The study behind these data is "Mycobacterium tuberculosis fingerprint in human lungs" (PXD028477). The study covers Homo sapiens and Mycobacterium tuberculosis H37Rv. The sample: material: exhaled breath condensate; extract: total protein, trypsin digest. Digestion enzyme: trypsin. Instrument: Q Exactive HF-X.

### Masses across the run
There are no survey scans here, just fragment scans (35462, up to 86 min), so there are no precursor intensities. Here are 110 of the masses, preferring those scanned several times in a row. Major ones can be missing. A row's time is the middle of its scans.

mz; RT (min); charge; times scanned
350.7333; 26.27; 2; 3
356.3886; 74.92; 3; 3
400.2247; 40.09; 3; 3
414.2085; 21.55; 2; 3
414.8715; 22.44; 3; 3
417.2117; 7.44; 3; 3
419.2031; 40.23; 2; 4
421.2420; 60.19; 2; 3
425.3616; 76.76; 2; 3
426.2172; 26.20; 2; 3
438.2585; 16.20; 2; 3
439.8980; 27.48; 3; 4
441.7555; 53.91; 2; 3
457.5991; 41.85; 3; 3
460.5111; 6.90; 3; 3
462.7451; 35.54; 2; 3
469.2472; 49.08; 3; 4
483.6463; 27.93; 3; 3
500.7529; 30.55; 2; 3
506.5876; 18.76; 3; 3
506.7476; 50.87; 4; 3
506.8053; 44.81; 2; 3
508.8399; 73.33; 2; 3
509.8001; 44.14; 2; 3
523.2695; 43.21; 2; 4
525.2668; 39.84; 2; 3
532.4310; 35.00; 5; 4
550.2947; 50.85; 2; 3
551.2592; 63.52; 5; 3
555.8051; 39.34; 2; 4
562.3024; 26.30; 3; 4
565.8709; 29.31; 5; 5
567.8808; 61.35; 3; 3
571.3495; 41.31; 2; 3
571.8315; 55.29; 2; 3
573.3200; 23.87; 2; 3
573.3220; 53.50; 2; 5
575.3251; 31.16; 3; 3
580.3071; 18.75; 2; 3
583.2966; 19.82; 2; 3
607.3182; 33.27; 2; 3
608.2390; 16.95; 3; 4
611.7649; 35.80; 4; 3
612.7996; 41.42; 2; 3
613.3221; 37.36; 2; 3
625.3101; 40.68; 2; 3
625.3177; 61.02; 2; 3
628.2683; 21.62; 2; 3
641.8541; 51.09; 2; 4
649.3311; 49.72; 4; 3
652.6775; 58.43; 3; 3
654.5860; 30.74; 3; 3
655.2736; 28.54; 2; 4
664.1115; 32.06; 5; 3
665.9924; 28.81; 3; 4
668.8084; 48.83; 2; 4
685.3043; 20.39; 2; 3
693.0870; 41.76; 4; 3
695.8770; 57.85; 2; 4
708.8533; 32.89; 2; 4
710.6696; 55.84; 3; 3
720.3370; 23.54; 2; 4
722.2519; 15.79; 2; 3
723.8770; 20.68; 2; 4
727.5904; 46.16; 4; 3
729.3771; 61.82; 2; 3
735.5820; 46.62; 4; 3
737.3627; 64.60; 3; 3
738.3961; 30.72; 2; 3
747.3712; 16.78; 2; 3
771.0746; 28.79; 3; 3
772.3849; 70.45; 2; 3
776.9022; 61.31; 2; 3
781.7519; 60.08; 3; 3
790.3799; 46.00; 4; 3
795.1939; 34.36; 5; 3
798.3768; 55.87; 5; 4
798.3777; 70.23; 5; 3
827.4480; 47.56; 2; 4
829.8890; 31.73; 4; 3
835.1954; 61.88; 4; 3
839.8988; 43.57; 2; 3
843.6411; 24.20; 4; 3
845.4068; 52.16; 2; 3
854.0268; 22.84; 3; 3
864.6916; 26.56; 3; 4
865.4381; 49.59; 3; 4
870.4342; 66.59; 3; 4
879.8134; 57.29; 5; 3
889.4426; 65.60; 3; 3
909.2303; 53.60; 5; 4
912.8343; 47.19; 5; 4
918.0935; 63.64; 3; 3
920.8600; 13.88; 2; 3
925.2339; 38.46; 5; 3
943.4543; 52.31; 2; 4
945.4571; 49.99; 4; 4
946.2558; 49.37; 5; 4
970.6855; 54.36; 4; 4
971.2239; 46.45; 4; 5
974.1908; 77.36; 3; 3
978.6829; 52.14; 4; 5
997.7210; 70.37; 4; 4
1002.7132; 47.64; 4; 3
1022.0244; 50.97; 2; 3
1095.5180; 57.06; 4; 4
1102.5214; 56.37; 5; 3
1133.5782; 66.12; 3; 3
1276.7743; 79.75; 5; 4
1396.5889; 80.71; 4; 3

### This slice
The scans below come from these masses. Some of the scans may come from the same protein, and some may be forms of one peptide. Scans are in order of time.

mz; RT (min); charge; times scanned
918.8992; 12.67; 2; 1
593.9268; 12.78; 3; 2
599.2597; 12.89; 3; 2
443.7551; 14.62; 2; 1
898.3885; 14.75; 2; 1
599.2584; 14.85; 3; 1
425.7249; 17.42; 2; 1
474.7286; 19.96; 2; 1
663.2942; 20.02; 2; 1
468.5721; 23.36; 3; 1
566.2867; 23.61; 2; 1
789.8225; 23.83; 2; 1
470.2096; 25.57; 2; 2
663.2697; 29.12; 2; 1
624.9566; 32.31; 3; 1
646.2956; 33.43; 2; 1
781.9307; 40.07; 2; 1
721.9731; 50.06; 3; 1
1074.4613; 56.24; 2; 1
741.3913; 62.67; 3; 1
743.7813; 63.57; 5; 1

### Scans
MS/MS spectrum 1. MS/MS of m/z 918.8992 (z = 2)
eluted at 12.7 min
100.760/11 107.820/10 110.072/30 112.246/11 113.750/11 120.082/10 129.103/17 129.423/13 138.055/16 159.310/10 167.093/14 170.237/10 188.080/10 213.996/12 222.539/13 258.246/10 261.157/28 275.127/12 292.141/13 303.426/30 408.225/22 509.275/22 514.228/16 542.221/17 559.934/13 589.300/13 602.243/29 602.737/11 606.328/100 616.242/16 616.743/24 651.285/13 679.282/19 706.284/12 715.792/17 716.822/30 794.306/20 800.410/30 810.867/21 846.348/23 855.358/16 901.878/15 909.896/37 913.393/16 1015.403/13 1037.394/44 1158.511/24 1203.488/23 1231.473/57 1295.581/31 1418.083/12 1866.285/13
Peptide: TDTSHHDQDH[+57.0215]PTFNK, 90%
Interpreted peaks:
* 110.07 = imm H
* 120.08 = imm F
* 129.10 = y1-H2O
* 261.16 = y2
* 275.13 = int. HH
* 292.14 = int. H[+57.0215]P
* 408.23 = y3
* 509.28 = y4
* 514.23 = a5
* 542.22 = b5
* 589.30 = y5-NH3
* 606.33 = y5
* 616.24 = b10++
* 616.74 = b10++ isotope
* 651.29 = a6
* 679.28 = b6
* 706.28 = b12-H2O++
* 716.82 = y11++
* 794.31 = b7
* 800.41 = y6
* 810.87 = y13++
* 909.90 = p-H2O++
* 1037.39 = b9
* 1158.51 = y9
* 1203.49 = a10
* 1231.47 = b10
* 1295.58 = y10

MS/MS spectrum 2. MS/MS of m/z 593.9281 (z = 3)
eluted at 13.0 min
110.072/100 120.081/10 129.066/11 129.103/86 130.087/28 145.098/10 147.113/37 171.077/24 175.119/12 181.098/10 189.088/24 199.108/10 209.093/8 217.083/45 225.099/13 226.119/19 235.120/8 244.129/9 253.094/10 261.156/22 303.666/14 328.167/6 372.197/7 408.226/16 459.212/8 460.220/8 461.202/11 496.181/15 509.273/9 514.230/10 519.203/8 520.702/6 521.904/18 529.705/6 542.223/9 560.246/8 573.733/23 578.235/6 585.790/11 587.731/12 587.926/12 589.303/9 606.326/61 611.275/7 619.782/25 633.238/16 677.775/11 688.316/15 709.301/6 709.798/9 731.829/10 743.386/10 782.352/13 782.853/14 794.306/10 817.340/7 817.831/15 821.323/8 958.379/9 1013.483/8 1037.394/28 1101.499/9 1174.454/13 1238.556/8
Relative to scan 1, the neutral mass is about 57.02 Da lighter. Shared peaks include that scan's b5, b7, b9, y2, y3, y4 and y5. Shifted by that mass, divided by the ion's charge: scan 1's b10 to 1174.45, b10++ to 587.73, y6 to 743.39, y9 to 1101.50, y10 to 1238.56.
Peptide: TDTSHHDQDHPTFNK, 99%
Interpreted peaks:
* 110.07 = imm H
* 120.08 = imm F
* 129.10 = y1-H2O
* 130.09 = y1-NH3
* 147.11 = y1
* 181.10 = int. PT-H2O
* 189.09 = a2
* 199.11 = int. PT
* 217.08 = b2
* 225.10 = int. SH
* 235.12 = int. HP
* 244.13 = y2-NH3
* 253.09 = int. HD
* 261.16 = y2
* 303.67 = y5++
* 372.20 = y6++
* 408.23 = y3
* 460.22 = int. PTFN
* 496.18 = int. HDQD
* 509.27 = y4
* 514.23 = a5
* 519.20 = b9++
* 521.90 = y13+++
* 542.22 = b5
* 560.25 = y14+++
* 587.73 = b10++
* 587.93 = p-H2O+++
* 589.30 = y5-NH3
* 606.33 = y5
* 611.28 = y10-NH3++
* 619.78 = y10++
* 677.78 = b12-H2O++
* 688.32 = y11++
* 731.83 = y12++
* 743.39 = y6
* 782.35 = y13++
* 782.85 = y13++ isotope
* 794.31 = b7
* 817.34 = b14++
* 1037.39 = b9
* 1101.50 = y9
* 1174.45 = b10
* 1238.56 = y10

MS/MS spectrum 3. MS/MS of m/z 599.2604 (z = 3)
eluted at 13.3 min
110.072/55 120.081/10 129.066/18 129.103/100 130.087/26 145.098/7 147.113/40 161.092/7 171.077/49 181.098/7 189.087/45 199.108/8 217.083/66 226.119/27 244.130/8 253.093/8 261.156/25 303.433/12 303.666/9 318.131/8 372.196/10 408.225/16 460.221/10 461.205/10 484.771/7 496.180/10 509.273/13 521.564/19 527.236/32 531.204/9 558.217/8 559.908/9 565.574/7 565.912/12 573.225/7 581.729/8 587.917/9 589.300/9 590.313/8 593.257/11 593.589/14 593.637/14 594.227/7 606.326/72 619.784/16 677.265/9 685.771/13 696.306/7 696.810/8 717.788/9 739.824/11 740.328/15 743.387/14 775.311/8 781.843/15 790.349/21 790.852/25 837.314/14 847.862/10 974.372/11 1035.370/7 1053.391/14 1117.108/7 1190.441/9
Against scan 2, the neutral mass is about 16.00 Da heavier. The peaks in common include that scan's y2, y3, y4, y5, y5++, y6, y6++ and y10++. Shifted by that mass, divided by the ion's charge: that scan's b5 to 558.22, b9 to 1053.39, b10 to 1190.44, y11++ to 696.31, y12++ to 739.82.
Peptide: TDTSH[+15.9949]HDQDHPTFNK, 90%
Interpreted peaks:
* 110.07 = imm H
* 120.08 = imm F
* 129.10 = y1-H2O
* 130.09 = y1-NH3
* 147.11 = y1
* 181.10 = int. PT-H2O
* 189.09 = a2
* 199.11 = int. PT
* 217.08 = b2
* 244.13 = y2-NH3
* 253.09 = int. HD
* 261.16 = y2
* 303.67 = y5++
* 318.13 = b3
* 372.20 = y6++
* 408.23 = y3
* 460.22 = int. PTFN
* 496.18 = int. HDQD
* 509.27 = y4
* 527.24 = y13+++
* 558.22 = b5
* 565.57 = y14+++
* 565.91 = y14+++ isotope
* 589.30 = y5-NH3
* 593.26 = p-H2O+++
* 593.59 = p-NH3+++
* 606.33 = y5
* 619.78 = y10++
* 677.27 = b6-H2O
* 685.77 = b12-H2O++
* 696.31 = y11++
* 696.81 = y11++ isotope
* 739.82 = y12++
* 740.33 = y12++ isotope
* 743.39 = y6
* 781.84 = y13-NH3++
* 790.35 = y13++
* 790.85 = y13++ isotope
* 847.86 = y14++
* 1035.37 = b9-H2O
* 1053.39 = b9
* 1190.44 = b10

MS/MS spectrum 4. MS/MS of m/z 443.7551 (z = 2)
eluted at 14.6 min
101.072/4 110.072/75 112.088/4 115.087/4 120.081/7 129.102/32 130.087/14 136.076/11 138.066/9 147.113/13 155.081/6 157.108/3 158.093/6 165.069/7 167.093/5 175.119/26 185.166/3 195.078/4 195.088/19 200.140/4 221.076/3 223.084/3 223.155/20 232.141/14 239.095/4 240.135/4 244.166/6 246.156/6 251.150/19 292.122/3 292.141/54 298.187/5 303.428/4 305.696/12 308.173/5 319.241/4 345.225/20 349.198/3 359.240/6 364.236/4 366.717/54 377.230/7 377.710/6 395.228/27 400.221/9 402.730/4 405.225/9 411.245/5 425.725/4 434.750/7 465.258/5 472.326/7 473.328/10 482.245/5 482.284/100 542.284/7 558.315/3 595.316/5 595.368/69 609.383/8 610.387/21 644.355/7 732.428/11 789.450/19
Peptide: PGHIHIGR, 99%
Interpreted peaks:
* 110.07 = imm H
* 112.09 = imm R-NH3
* 155.08 = b2
* 157.11 = y1-H2O
* 158.09 = y1-NH3
* 167.09 = int. GH-CO
* 175.12 = y1
* 195.09 = int. GH
* 223.16 = int. HI-CO
* 232.14 = y2
* 251.15 = int. HI
* 292.14 = b3
* 298.19 = y5++
* 308.17 = int. GHI
* 345.23 = y3
* 364.24 = int. IHI
* 366.72 = y6++
* 377.23 = a4
* 395.23 = y7++
* 405.23 = b4
* 434.75 = p-H2O++
* 465.26 = y4-NH3
* 482.28 = y4
* 542.28 = b5
* 595.37 = y5
* 732.43 = y6
* 789.45 = y7

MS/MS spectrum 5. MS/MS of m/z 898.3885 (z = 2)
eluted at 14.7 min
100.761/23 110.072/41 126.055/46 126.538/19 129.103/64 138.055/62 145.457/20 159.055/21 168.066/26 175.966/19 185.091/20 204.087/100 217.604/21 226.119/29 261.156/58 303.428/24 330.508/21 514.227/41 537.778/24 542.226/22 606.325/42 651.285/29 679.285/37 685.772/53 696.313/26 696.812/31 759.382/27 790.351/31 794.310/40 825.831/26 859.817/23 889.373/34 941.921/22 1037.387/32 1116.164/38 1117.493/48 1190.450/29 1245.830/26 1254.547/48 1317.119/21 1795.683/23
The same neutral mass as scan 3, at another charge. A modification may sit on another residue here, which would move the fragments between the two sites. Shared peaks include scan 3's b10, y2, y5, y11++ and y13++.
Peptide: TDTSHHDQDH[+15.9949]PTFNK, 90%
Interpreted peaks:
* 110.07 = imm H
* 129.10 = y1-H2O
* 261.16 = y2
* 514.23 = a5
* 542.23 = b5
* 606.33 = y5
* 651.29 = a6
* 679.29 = b6
* 685.77 = b12-H2O++
* 696.31 = y11++
* 696.81 = y11++ isotope
* 759.38 = y6
* 790.35 = y13++
* 794.31 = b7
* 889.37 = p-H2O++
* 1037.39 = b9
* 1117.49 = y9
* 1190.45 = b10
* 1254.55 = y10

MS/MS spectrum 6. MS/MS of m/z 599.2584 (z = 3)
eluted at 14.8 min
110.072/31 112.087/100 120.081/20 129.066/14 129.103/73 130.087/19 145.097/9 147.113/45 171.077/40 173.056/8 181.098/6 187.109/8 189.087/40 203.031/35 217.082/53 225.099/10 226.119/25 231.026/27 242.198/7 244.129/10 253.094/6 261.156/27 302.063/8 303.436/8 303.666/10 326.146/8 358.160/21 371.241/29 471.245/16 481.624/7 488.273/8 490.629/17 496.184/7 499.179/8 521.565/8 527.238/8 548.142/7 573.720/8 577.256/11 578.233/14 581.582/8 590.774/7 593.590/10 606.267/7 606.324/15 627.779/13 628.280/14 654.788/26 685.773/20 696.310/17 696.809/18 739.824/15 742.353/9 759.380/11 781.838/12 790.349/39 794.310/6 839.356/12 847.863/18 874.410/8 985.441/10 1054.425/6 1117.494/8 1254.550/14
Same precursor as scan 3, but 2 min later. A modification may sit on another residue here, which would move the fragments between the two sites. Recurring here: that scan's y2, y5, y5++, y11++, y12++, y13++, y13+++ and y14++.
Peptide: TDTSHHDQDH[+15.9949]PTFNK, 90%
Interpreted peaks:
* 110.07 = imm H
* 120.08 = imm F
* 129.10 = y1-H2O
* 130.09 = y1-NH3
* 147.11 = y1
* 189.09 = a2
* 217.08 = b2
* 225.10 = int. SH
* 244.13 = y2-NH3
* 253.09 = int. HD
* 261.16 = y2
* 303.67 = y5++
* 326.15 = int. TSH
* 527.24 = y13+++
* 593.59 = p-NH3+++
* 606.32 = y5
* 627.78 = y10++
* 628.28 = y10++ isotope
* 685.77 = b12-H2O++
* 696.31 = y11++
* 696.81 = y11++ isotope
* 739.82 = y12++
* 742.35 = y6-NH3
* 759.38 = y6
* 781.84 = y13-NH3++
* 790.35 = y13++
* 794.31 = b7
* 839.36 = y14-NH3++
* 847.86 = y14++
* 874.41 = y7
* 985.44 = y8-NH3
* 1117.49 = y9
* 1254.55 = y10

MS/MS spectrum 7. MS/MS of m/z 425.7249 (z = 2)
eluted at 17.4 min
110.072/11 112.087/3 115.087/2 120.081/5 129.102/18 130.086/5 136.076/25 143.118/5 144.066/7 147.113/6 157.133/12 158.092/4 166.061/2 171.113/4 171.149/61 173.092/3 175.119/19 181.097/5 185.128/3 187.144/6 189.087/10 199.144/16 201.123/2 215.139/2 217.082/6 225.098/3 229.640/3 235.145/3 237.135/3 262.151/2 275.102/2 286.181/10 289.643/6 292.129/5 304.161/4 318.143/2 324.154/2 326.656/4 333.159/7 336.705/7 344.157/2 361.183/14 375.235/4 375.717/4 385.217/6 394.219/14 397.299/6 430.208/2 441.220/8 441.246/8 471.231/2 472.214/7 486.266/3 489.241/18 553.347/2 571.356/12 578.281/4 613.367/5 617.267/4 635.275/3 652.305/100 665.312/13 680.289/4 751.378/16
Peptide: VVYQGER, 99%
Interpreted peaks:
* 112.09 = imm R-NH3
* 136.08 = imm Y
* 158.09 = y1-NH3
* 171.15 = a2
* 175.12 = y1
* 199.14 = b2
* 292.13 = int. YQ
* 304.16 = y2
* 318.14 = y5-NH3++
* 326.66 = y5++
* 344.16 = y3-NH3
* 361.18 = y3
* 471.23 = y4-H2O
* 472.21 = y4-NH3
* 489.24 = y4
* 635.28 = y5-NH3
* 652.31 = y5
* 751.38 = y6

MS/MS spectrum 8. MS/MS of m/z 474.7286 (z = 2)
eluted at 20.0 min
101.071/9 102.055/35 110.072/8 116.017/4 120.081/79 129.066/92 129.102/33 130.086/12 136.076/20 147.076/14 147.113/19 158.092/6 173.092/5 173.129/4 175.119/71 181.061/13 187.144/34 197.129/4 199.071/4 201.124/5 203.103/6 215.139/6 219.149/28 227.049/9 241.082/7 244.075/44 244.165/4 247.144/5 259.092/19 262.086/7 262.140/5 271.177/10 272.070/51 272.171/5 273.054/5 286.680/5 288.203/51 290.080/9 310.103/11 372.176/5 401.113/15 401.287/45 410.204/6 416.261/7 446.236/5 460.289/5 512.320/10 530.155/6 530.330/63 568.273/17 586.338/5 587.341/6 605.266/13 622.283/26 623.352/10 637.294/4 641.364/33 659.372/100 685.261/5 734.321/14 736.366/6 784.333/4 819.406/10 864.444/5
Peptide: EC[+57.0215]EEIIR, 99%
Interpreted peaks:
* 102.06 = a1
* 158.09 = y1-NH3
* 175.12 = y1
* 241.08 = int. EE-H2O
* 259.09 = int. EE
* 262.09 = a2
* 271.18 = y2-NH3
* 272.07 = b2-H2O
* 288.20 = y2
* 290.08 = b2
* 372.18 = int. EEI
* 401.11 = b3-H2O
* 401.29 = y3
* 410.20 = y6++
* 512.32 = y4-H2O
* 530.16 = b4-H2O
* 530.33 = y4
* 641.36 = y5-H2O
* 659.37 = y5
* 819.41 = y6

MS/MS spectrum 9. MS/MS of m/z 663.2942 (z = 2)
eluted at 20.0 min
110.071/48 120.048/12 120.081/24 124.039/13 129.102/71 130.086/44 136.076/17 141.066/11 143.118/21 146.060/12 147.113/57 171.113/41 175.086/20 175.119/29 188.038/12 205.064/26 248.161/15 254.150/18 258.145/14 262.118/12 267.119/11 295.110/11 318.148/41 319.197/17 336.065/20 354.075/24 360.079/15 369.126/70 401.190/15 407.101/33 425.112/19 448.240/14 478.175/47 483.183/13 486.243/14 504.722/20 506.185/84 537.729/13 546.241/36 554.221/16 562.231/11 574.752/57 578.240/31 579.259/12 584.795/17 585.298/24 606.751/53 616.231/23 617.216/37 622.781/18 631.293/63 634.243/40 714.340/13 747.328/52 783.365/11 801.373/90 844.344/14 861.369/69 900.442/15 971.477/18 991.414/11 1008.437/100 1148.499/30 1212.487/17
Peptide: LGM[+15.9949]FNIQHC[+119.0041]K, 90%
Interpreted peaks:
* 110.07 = imm H
* 120.08 = imm F
* 129.10 = y1-H2O
* 130.09 = y1-NH3
* 143.12 = a2
* 147.11 = y1
* 171.11 = b2
* 205.06 = int. GM[+15.9949]
* 254.15 = b3-CH4SO
* 262.12 = int. FN
* 295.11 = int. M[+15.9949]F
* 318.15 = b3
* 360.08 = int. HC[+119.0041]
* 369.13 = y2
* 504.72 = y7++
* 506.19 = y3
* 546.24 = y8-CH4SO++
* 562.23 = b5-NH3
* 574.75 = y9-CH4SO++
* 578.24 = y8++
* 579.26 = b5
* 606.75 = y9++
* 616.23 = y4-H2O
* 617.22 = y4-NH3
* 631.29 = p-CH4SO++
* 634.24 = y4
* 747.33 = y5
* 844.34 = y6-NH3
* 861.37 = y6
* 991.41 = y7-NH3
* 1008.44 = y7
* 1148.50 = y9-CH4SO
* 1212.49 = y9

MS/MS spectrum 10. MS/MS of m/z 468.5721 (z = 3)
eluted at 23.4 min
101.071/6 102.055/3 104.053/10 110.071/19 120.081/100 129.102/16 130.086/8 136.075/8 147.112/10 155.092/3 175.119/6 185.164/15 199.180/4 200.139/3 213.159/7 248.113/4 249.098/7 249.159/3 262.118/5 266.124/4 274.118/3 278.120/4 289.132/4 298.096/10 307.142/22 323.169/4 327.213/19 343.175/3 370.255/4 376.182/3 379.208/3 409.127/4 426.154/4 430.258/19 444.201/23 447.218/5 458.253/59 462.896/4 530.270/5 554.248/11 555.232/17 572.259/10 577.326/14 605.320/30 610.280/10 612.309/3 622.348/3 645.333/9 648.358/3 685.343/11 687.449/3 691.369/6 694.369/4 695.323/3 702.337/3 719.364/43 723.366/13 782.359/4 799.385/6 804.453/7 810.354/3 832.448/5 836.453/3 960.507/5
Peptide: RLGMFNIQHC[+57.0215]K, 99%
Interpreted peaks:
* 101.07 = imm Q
* 104.05 = imm M
* 110.07 = imm H
* 120.08 = imm F
* 129.10 = y1-H2O
* 130.09 = y1-NH3
* 147.11 = y1
* 262.12 = int. FN
* 266.12 = int. QH
* 278.12 = y4-NH3++
* 289.13 = y2-H2O
* 298.10 = int. HC[+57.0215]
* 307.14 = y2
* 327.21 = b3
* 343.18 = y5++
* 379.21 = int. IQH
* 426.15 = int. QHC[+57.0215]
* 430.26 = a4
* 444.20 = y3
* 458.25 = b4
* 462.90 = p-NH3+++
* 554.25 = y4-H2O
* 555.23 = y4-NH3
* 572.26 = y4
* 577.33 = a5
* 605.32 = b5
* 685.34 = y5
* 691.37 = a6
* 702.34 = b6-NH3
* 719.36 = b6
* 782.36 = y6-NH3
* 799.39 = y6
* 804.45 = a7
* 832.45 = b7
* 960.51 = b8

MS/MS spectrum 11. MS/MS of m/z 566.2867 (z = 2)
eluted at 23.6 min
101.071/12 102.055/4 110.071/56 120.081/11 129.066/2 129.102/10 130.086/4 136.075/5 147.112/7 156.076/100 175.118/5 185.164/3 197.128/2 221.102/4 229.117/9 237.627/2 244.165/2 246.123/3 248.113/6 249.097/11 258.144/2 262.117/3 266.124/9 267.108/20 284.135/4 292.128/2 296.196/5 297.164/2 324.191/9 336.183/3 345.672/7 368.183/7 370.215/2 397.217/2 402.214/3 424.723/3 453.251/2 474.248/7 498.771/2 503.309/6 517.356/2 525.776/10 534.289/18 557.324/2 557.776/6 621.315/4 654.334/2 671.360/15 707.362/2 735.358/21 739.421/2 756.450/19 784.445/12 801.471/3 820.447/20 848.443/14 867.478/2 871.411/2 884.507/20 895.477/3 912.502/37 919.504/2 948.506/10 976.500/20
Peptide: RLGM[+15.9949]FNIQH, 90%
Interpreted peaks:
* 101.07 = imm Q
* 110.07 = imm H
* 120.08 = imm F
* 156.08 = y1
* 229.12 = b4-NH3++
* 237.63 = b4++
* 262.12 = int. FN
* 266.12 = y2-H2O
* 267.11 = y2-NH3
* 284.14 = y2
* 368.18 = b6++
* 397.22 = y3
* 424.72 = b7++
* 474.25 = b4
* 534.29 = p-CH4SO++
* 557.78 = p-NH3++
* 621.32 = b5
* 671.36 = b6-CH4SO
* 707.36 = a6
* 735.36 = b6
* 784.45 = b7-CH4SO
* 820.45 = a7
* 848.44 = b7
* 912.50 = b8-CH4SO
* 948.51 = a8
* 976.50 = b8

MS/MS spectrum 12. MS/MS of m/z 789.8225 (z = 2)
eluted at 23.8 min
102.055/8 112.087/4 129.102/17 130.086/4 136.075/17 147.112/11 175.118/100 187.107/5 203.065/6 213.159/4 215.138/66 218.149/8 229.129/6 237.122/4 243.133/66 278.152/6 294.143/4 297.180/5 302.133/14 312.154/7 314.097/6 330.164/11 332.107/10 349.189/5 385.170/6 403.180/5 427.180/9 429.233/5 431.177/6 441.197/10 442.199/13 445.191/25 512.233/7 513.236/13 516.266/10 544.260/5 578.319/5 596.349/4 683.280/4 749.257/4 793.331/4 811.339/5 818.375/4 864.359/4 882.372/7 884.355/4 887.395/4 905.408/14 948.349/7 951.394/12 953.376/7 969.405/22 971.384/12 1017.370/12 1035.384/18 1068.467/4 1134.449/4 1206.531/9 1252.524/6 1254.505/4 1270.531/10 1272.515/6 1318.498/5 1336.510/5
Peptide: LESDVSAQMEYC[+47.9847]R, 55%
Interpreted peaks:
* 102.06 = imm E
* 112.09 = imm R-NH3
* 136.08 = imm Y
* 175.12 = y1
* 187.11 = int. VS
* 203.07 = int. SD
* 215.14 = a2
* 243.13 = b2
* 302.13 = int. SDV
* 312.15 = b3-H2O
* 314.10 = int. ESD-H2O
* 330.16 = b3
* 332.11 = int. ESD
* 427.18 = b4-H2O
* 431.18 = int. ESDV
* 445.19 = b4
* 516.27 = a5
* 544.26 = b5
* 749.26 = y5
* 948.35 = y7
* 1017.37 = y8-H2O
* 1035.38 = y8
* 1134.45 = y9
* 1318.50 = y11-H2O
* 1336.51 = y11

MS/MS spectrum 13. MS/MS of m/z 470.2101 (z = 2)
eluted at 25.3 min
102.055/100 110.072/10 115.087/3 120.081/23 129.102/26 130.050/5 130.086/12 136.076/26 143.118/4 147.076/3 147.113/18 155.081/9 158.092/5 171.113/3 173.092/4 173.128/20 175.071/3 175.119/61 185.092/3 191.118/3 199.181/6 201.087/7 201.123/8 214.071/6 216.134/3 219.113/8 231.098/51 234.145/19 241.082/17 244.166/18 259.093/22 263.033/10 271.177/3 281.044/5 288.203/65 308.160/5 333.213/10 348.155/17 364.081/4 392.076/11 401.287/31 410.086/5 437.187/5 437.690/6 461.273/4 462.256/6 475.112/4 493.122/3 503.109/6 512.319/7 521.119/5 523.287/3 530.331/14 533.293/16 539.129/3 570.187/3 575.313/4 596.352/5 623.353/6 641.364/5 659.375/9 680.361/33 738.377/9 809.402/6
Compared with scan 8, the neutral mass is about 9.04 Da lighter. Recurring here: scan 8's y1, y2, y3, y4 and y5. Shifted by that mass: that scan's b2 to 281.04.
Peptide: EC[+47.9847]EEIIR, 90%
Interpreted peaks:
* 102.06 = a1
* 158.09 = y1-NH3
* 175.12 = y1
* 231.10 = int. EE-CO
* 241.08 = int. EE-H2O
* 259.09 = int. EE
* 263.03 = b2-H2O
* 271.18 = y2-NH3
* 281.04 = b2
* 288.20 = y2
* 392.08 = b3-H2O
* 401.29 = y3
* 410.09 = b3
* 512.32 = y4-H2O
* 521.12 = b4-H2O
* 530.33 = y4
* 539.13 = b4
* 641.36 = y5-H2O
* 659.38 = y5

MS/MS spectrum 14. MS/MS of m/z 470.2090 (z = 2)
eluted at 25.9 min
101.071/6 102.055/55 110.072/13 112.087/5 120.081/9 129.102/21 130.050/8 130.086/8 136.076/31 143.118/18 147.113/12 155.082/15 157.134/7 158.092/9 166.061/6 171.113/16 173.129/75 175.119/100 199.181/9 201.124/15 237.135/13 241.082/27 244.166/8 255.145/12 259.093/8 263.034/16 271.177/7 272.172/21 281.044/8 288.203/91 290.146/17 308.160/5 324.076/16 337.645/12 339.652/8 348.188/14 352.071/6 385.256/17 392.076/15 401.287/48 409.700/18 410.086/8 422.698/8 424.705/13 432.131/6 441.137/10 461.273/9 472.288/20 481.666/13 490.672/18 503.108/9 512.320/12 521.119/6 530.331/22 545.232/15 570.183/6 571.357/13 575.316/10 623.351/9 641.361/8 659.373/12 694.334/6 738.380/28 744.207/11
Same precursor as scan 13. The peaks in common include scan 13's b2, b3, y1, y2, y3, y4 and y5.
Peptide: EC[+47.9847]EEIIR, 90%
Interpreted peaks:
* 102.06 = a1
* 112.09 = imm R-NH3
* 158.09 = y1-NH3
* 175.12 = y1
* 263.03 = b2-H2O
* 271.18 = y2-NH3
* 281.04 = b2
* 288.20 = y2
* 392.08 = b3-H2O
* 401.29 = y3
* 410.09 = b3
* 512.32 = y4-H2O
* 521.12 = b4-H2O
* 530.33 = y4
* 641.36 = y5-H2O
* 659.37 = y5

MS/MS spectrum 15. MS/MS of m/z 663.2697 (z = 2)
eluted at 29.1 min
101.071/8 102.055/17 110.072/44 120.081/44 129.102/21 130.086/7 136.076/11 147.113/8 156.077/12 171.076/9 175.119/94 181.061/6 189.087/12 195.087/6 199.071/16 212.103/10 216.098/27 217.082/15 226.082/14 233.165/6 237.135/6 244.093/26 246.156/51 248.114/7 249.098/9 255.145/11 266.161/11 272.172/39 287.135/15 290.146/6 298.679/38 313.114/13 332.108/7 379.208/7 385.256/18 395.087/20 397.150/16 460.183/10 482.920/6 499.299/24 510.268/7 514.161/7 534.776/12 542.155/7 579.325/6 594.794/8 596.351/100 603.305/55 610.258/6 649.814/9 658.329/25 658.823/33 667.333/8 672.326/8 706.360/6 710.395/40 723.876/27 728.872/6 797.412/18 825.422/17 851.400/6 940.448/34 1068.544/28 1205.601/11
Peptide: SEDTAVYYC[+47.9847]AR, 90%
Interpreted peaks:
* 102.06 = imm E
* 136.08 = imm Y
* 175.12 = y1
* 189.09 = a2
* 199.07 = b2-H2O
* 217.08 = b2
* 246.16 = y2
* 332.11 = b3
* 397.15 = y3

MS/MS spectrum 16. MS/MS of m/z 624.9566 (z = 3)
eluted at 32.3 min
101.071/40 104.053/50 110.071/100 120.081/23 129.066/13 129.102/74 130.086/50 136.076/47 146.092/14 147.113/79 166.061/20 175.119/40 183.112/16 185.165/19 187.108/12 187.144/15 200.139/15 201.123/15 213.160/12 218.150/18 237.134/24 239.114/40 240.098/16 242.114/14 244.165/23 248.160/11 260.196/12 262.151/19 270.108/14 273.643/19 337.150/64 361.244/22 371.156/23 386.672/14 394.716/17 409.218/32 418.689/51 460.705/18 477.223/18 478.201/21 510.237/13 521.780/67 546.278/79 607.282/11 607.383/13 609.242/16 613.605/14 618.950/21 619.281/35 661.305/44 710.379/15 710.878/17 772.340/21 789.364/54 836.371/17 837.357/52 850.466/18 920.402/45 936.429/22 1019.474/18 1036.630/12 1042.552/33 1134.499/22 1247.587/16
Peptide: QQTHMLDVMQDHFSR, 99%
Interpreted peaks:
* 101.07 = a1
* 104.05 = imm M
* 110.07 = imm H
* 120.08 = imm F
* 175.12 = y1
* 239.11 = b2-H2O
* 240.10 = b2-NH3
* 262.15 = y2
* 273.64 = y4++
* 386.67 = y6-NH3++
* 409.22 = y3
* 418.69 = b7-H2O++
* 460.71 = y7++
* 478.20 = b4-NH3
* 510.24 = y8++
* 546.28 = y4
* 609.24 = b5-NH3
* 618.95 = p-H2O+++
* 619.28 = p-NH3+++
* 661.31 = y5
* 772.34 = y6-NH3
* 789.36 = y6
* 836.37 = b7-H2O
* 837.36 = b7-NH3
* 920.40 = y7
* 936.43 = b8-NH3
* 1019.47 = y8
* 1134.50 = y9
* 1247.59 = y10

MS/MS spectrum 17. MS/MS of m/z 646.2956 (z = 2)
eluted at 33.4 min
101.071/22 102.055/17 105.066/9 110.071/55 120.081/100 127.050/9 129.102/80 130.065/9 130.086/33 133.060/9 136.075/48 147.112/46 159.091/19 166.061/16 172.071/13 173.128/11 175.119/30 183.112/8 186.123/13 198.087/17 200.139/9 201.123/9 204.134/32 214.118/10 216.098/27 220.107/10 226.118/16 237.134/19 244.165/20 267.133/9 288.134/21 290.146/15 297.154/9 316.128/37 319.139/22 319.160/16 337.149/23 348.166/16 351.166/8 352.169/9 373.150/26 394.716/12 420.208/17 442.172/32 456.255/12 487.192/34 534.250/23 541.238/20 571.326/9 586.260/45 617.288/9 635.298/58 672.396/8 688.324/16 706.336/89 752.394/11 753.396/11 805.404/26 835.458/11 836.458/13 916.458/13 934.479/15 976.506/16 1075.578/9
Peptide: [-17.0265]-QGFGNVATNTDGK, 90%
Interpreted peaks:
* 101.07 = imm Q
* 120.08 = imm F
* 129.10 = y1-H2O
* 130.09 = y1-NH3
* 147.11 = y1
* 172.07 = int. GN
* 186.12 = y2-H2O
* 198.09 = int. TN-H2O
* 204.13 = y2
* 214.12 = int. NV
* 216.10 = int. TN
* 288.13 = a3
* 316.13 = b3
* 319.14 = int. FGN
* 319.16 = y3
* 373.15 = b4
* 420.21 = y4
* 487.19 = b5
* 534.25 = y5
* 586.26 = b6
* 617.29 = y6-H2O
* 635.30 = y6
* 688.32 = y7-H2O
* 706.34 = y7
* 805.40 = y8

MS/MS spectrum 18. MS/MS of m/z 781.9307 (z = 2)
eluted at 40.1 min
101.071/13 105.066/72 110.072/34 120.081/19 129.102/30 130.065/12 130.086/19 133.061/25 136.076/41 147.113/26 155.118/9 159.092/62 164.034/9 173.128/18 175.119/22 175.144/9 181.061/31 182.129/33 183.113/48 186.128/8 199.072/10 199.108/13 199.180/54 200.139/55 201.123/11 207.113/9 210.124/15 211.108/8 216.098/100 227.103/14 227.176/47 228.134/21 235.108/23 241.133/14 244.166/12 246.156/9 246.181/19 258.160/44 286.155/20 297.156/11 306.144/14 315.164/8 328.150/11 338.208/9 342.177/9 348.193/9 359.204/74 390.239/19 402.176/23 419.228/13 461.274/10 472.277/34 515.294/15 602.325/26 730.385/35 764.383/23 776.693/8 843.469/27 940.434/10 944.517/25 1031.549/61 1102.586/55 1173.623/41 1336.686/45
Peptide: LIYAASTLQSGVPSR, 99%
Interpreted peaks:
* 101.07 = imm Q
* 136.08 = imm Y
* 175.12 = y1
* 199.18 = a2
* 227.18 = b2
* 306.14 = int. YAA
* 342.18 = y3-NH3
* 348.19 = int. IYA
* 359.20 = y3
* 390.24 = b3
* 419.23 = int. IYAA
* 461.27 = b4
* 515.29 = y5
* 602.33 = y6
* 730.39 = y7
* 843.47 = y8
* 944.52 = y9
* 1031.55 = y10
* 1102.59 = y11
* 1173.62 = y12
* 1336.69 = y13

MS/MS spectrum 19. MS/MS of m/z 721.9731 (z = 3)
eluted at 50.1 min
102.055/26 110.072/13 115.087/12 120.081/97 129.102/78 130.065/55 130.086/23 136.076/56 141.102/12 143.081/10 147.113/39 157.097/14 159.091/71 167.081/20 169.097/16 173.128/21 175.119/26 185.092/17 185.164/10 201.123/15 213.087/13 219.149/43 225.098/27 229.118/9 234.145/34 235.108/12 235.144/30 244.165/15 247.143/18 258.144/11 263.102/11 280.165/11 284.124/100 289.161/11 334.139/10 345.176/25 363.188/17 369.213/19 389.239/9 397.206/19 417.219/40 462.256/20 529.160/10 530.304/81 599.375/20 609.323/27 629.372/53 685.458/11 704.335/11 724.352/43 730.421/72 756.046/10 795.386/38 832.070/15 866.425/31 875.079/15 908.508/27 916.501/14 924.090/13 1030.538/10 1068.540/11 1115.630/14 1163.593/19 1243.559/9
Peptide: VYC[+47.9847]DM[+15.9949]NTENGGWTVIQNR, 85%
Interpreted peaks:
* 102.06 = imm E
* 136.08 = imm Y
* 159.09 = imm W
* 175.12 = y1
* 235.14 = a2
* 289.16 = y2
* 417.22 = y3
* 529.16 = b4
* 530.30 = y4
* 629.37 = y5
* 730.42 = y6
* 916.50 = y7
* 1030.54 = y9

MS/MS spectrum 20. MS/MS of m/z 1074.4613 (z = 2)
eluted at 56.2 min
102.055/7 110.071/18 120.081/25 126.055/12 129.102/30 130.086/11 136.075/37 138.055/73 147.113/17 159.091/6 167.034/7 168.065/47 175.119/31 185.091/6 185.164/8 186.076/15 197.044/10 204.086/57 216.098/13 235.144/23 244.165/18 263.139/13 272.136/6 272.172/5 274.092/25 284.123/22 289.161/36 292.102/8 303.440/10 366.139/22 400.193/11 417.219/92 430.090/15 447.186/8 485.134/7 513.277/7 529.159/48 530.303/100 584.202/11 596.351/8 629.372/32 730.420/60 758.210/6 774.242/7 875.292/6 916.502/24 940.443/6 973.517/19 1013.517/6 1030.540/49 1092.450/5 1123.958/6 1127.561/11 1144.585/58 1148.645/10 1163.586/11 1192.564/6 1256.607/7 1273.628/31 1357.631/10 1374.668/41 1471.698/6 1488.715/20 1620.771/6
Relative to scan 19, the neutral mass is about 15.99 Da lighter. Recurring here: that scan's y1, y2, y3, y4, y5, y6, y7 and y9.
Peptide: VYC[+47.9847]DMNTENGGWTVIQNR, 90%
Interpreted peaks:
* 102.06 = imm E
* 136.08 = imm Y
* 159.09 = imm W
* 175.12 = y1
* 216.10 = int. NT
* 235.14 = a2
* 263.14 = b2
* 272.14 = y2-NH3
* 289.16 = y2
* 400.19 = y3-NH3
* 417.22 = y3
* 430.09 = int. YC[+47.9847]D
* 513.28 = y4-NH3
* 529.16 = b4
* 530.30 = y4
* 629.37 = y5
* 730.42 = y6
* 774.24 = b6
* 875.29 = b7
* 916.50 = y7
* 973.52 = y8
* 1013.52 = y9-NH3
* 1030.54 = y9
* 1127.56 = y10-NH3
* 1144.59 = y10
* 1256.61 = y11-NH3
* 1273.63 = y11
* 1374.67 = y12
* 1471.70 = y13-NH3
* 1488.72 = y13

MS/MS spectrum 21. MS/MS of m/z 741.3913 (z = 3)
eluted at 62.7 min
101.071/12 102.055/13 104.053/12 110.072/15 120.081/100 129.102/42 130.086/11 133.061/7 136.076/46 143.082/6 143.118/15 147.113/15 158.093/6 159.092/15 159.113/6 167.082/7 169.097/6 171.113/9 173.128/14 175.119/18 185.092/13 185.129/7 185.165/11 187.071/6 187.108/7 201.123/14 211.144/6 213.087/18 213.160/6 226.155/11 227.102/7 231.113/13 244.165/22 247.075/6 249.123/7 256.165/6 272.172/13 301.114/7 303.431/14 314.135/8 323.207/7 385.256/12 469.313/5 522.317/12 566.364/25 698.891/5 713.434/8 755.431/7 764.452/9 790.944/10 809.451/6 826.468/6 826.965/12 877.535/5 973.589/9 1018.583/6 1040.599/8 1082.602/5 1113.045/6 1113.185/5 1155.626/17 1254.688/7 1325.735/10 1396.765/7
Peptide: PDTEQAALAAVDYINKHLPR, 99%
Interpreted peaks:
* 101.07 = imm Q
* 102.06 = imm E
* 110.07 = imm H
* 136.08 = imm Y
* 158.09 = y1-NH3
* 175.12 = y1
* 185.09 = a2
* 213.09 = b2
* 256.17 = int. AAL
* 272.17 = y2
* 314.14 = b3
* 385.26 = y3
* 522.32 = y4
* 698.89 = y12++
* 755.43 = y13++
* 764.45 = y6
* 790.94 = y14++
* 826.47 = y15++
* 826.97 = y15++ isotope
* 877.54 = y7
* 1040.60 = y8
* 1155.63 = y9
* 1254.69 = y10
* 1325.74 = y11
* 1396.77 = y12

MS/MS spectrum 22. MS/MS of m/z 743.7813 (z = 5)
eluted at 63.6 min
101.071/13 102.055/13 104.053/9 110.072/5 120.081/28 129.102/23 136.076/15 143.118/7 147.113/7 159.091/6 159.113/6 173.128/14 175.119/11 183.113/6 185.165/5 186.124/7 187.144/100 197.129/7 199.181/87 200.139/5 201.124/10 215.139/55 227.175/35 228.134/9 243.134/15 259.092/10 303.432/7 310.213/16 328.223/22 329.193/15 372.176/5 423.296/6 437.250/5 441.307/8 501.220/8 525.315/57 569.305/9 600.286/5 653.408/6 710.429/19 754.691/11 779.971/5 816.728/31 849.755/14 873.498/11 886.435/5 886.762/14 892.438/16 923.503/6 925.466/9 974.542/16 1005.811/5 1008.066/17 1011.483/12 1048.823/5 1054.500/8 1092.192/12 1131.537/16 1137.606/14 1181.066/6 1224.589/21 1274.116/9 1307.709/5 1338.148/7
Peptide: IITILEEEVQVSVCGLYTYGKPVPGRVTM[+15.9949]NMCR, 35%; or IITILEEEVQVSVCGLYTYGKPVPGRVTMNM[+15.9949]CR, 25%; or IITILEEEVQVSVCGLYTYGKPVP[+15.9949]GRVTMNMCR, 25%
The peaks do not settle the modification site.
Interpreted peaks (top candidate):
* 101.07 = imm Q
* 102.06 = imm E
* 104.05 = imm M
* 136.08 = imm Y
* 173.13 = int. VT-CO
* 175.12 = y1
* 183.11 = int. VT-H2O
* 186.12 = int. GK
* 187.14 = int. IT-CO
* 197.13 = int. PV
* 199.18 = a2
* 200.14 = int. VQ-CO
* 201.12 = int. VT
* 215.14 = int. IT
* 227.18 = b2
* 228.13 = int. VQ
* 243.13 = int. LE
* 259.09 = int. EE
* 310.21 = b3-H2O
* 328.22 = b3
* 372.18 = int. LEE
* 423.30 = b4-H2O
* 441.31 = b4
* 501.22 = int. LEEE
* 754.69 = y20+++
* 816.73 = y22+++
* 849.76 = y23+++
* 892.44 = y24+++
* 923.50 = b8-H2O
* 925.47 = y25+++
* 1011.48 = y27+++
* 1054.50 = y28+++
* 1092.19 = y29+++
* 1131.54 = y20++
* 1181.07 = y21++
* 1224.59 = y22++
* 1274.12 = y23++
* 1307.71 = b24-H2O++
* 1338.15 = y24++

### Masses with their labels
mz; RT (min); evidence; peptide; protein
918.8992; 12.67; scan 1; TDTSHHDQDH[+57.0215]PTFNK; SERPINA1
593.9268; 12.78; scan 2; TDTSHHDQDHPTFNK; SERPINA1
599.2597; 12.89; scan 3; TDTSH[+15.9949]HDQDHPTFNK; SERPINA1
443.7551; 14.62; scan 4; PGHIHIGR; GPLD1
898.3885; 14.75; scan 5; TDTSHHDQDH[+15.9949]PTFNK; SERPINA1
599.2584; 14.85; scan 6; TDTSHHDQDH[+15.9949]PTFNK; SERPINA1
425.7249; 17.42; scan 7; VVYQGER; APOH
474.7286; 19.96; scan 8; EC[+57.0215]EEIIR; FGB
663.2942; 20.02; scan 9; LGM[+15.9949]FNIQHC[+119.0041]K; SERPINA1
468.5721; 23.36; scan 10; RLGMFNIQHC[+57.0215]K; SERPINA1
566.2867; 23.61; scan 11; RLGM[+15.9949]FNIQH; SERPINA1
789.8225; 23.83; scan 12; LESDVSAQMEYC[+47.9847]R (uncertain); FGB, if the peptide is right
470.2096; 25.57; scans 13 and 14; EC[+47.9847]EEIIR; FGB
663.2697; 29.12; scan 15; SEDTAVYYC[+47.9847]AR; IGHV1-69D (or a close relative)
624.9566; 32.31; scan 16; QQTHMLDVMQDHFSR; CLU
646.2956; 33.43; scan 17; [-17.0265]-QGFGNVATNTDGK; FGB
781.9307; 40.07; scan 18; LIYAASTLQSGVPSR; IGKV1-27 (or a close relative)
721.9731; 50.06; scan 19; VYC[+47.9847]DM[+15.9949]NTENGGWTVIQNR; FGB
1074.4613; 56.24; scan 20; VYC[+47.9847]DMNTENGGWTVIQNR; FGB
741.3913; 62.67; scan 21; PDTEQAALAAVDYINKHLPR; -
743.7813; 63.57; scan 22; IITILEEEVQVSVCGLYTYGKPVPGRVTM[+15.9949]NMCR (site uncertain); -

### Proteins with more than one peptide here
- Scans 1, 2, 3, 5, 6, 9, 10 and 11: 4 peptides of Alpha-1-antitrypsin (SERPINA1, P01009). These scans cover residues 35-49 and 247-257 of its 418 residues.
- Scans 8, 13, 14, 17, 19 and 20: 3 peptides of Fibrinogen beta chain (FGB, P02675). These scans cover residues 240-246, 268-285 and 301-313 of its 491 residues. Scan 12 may belong here too.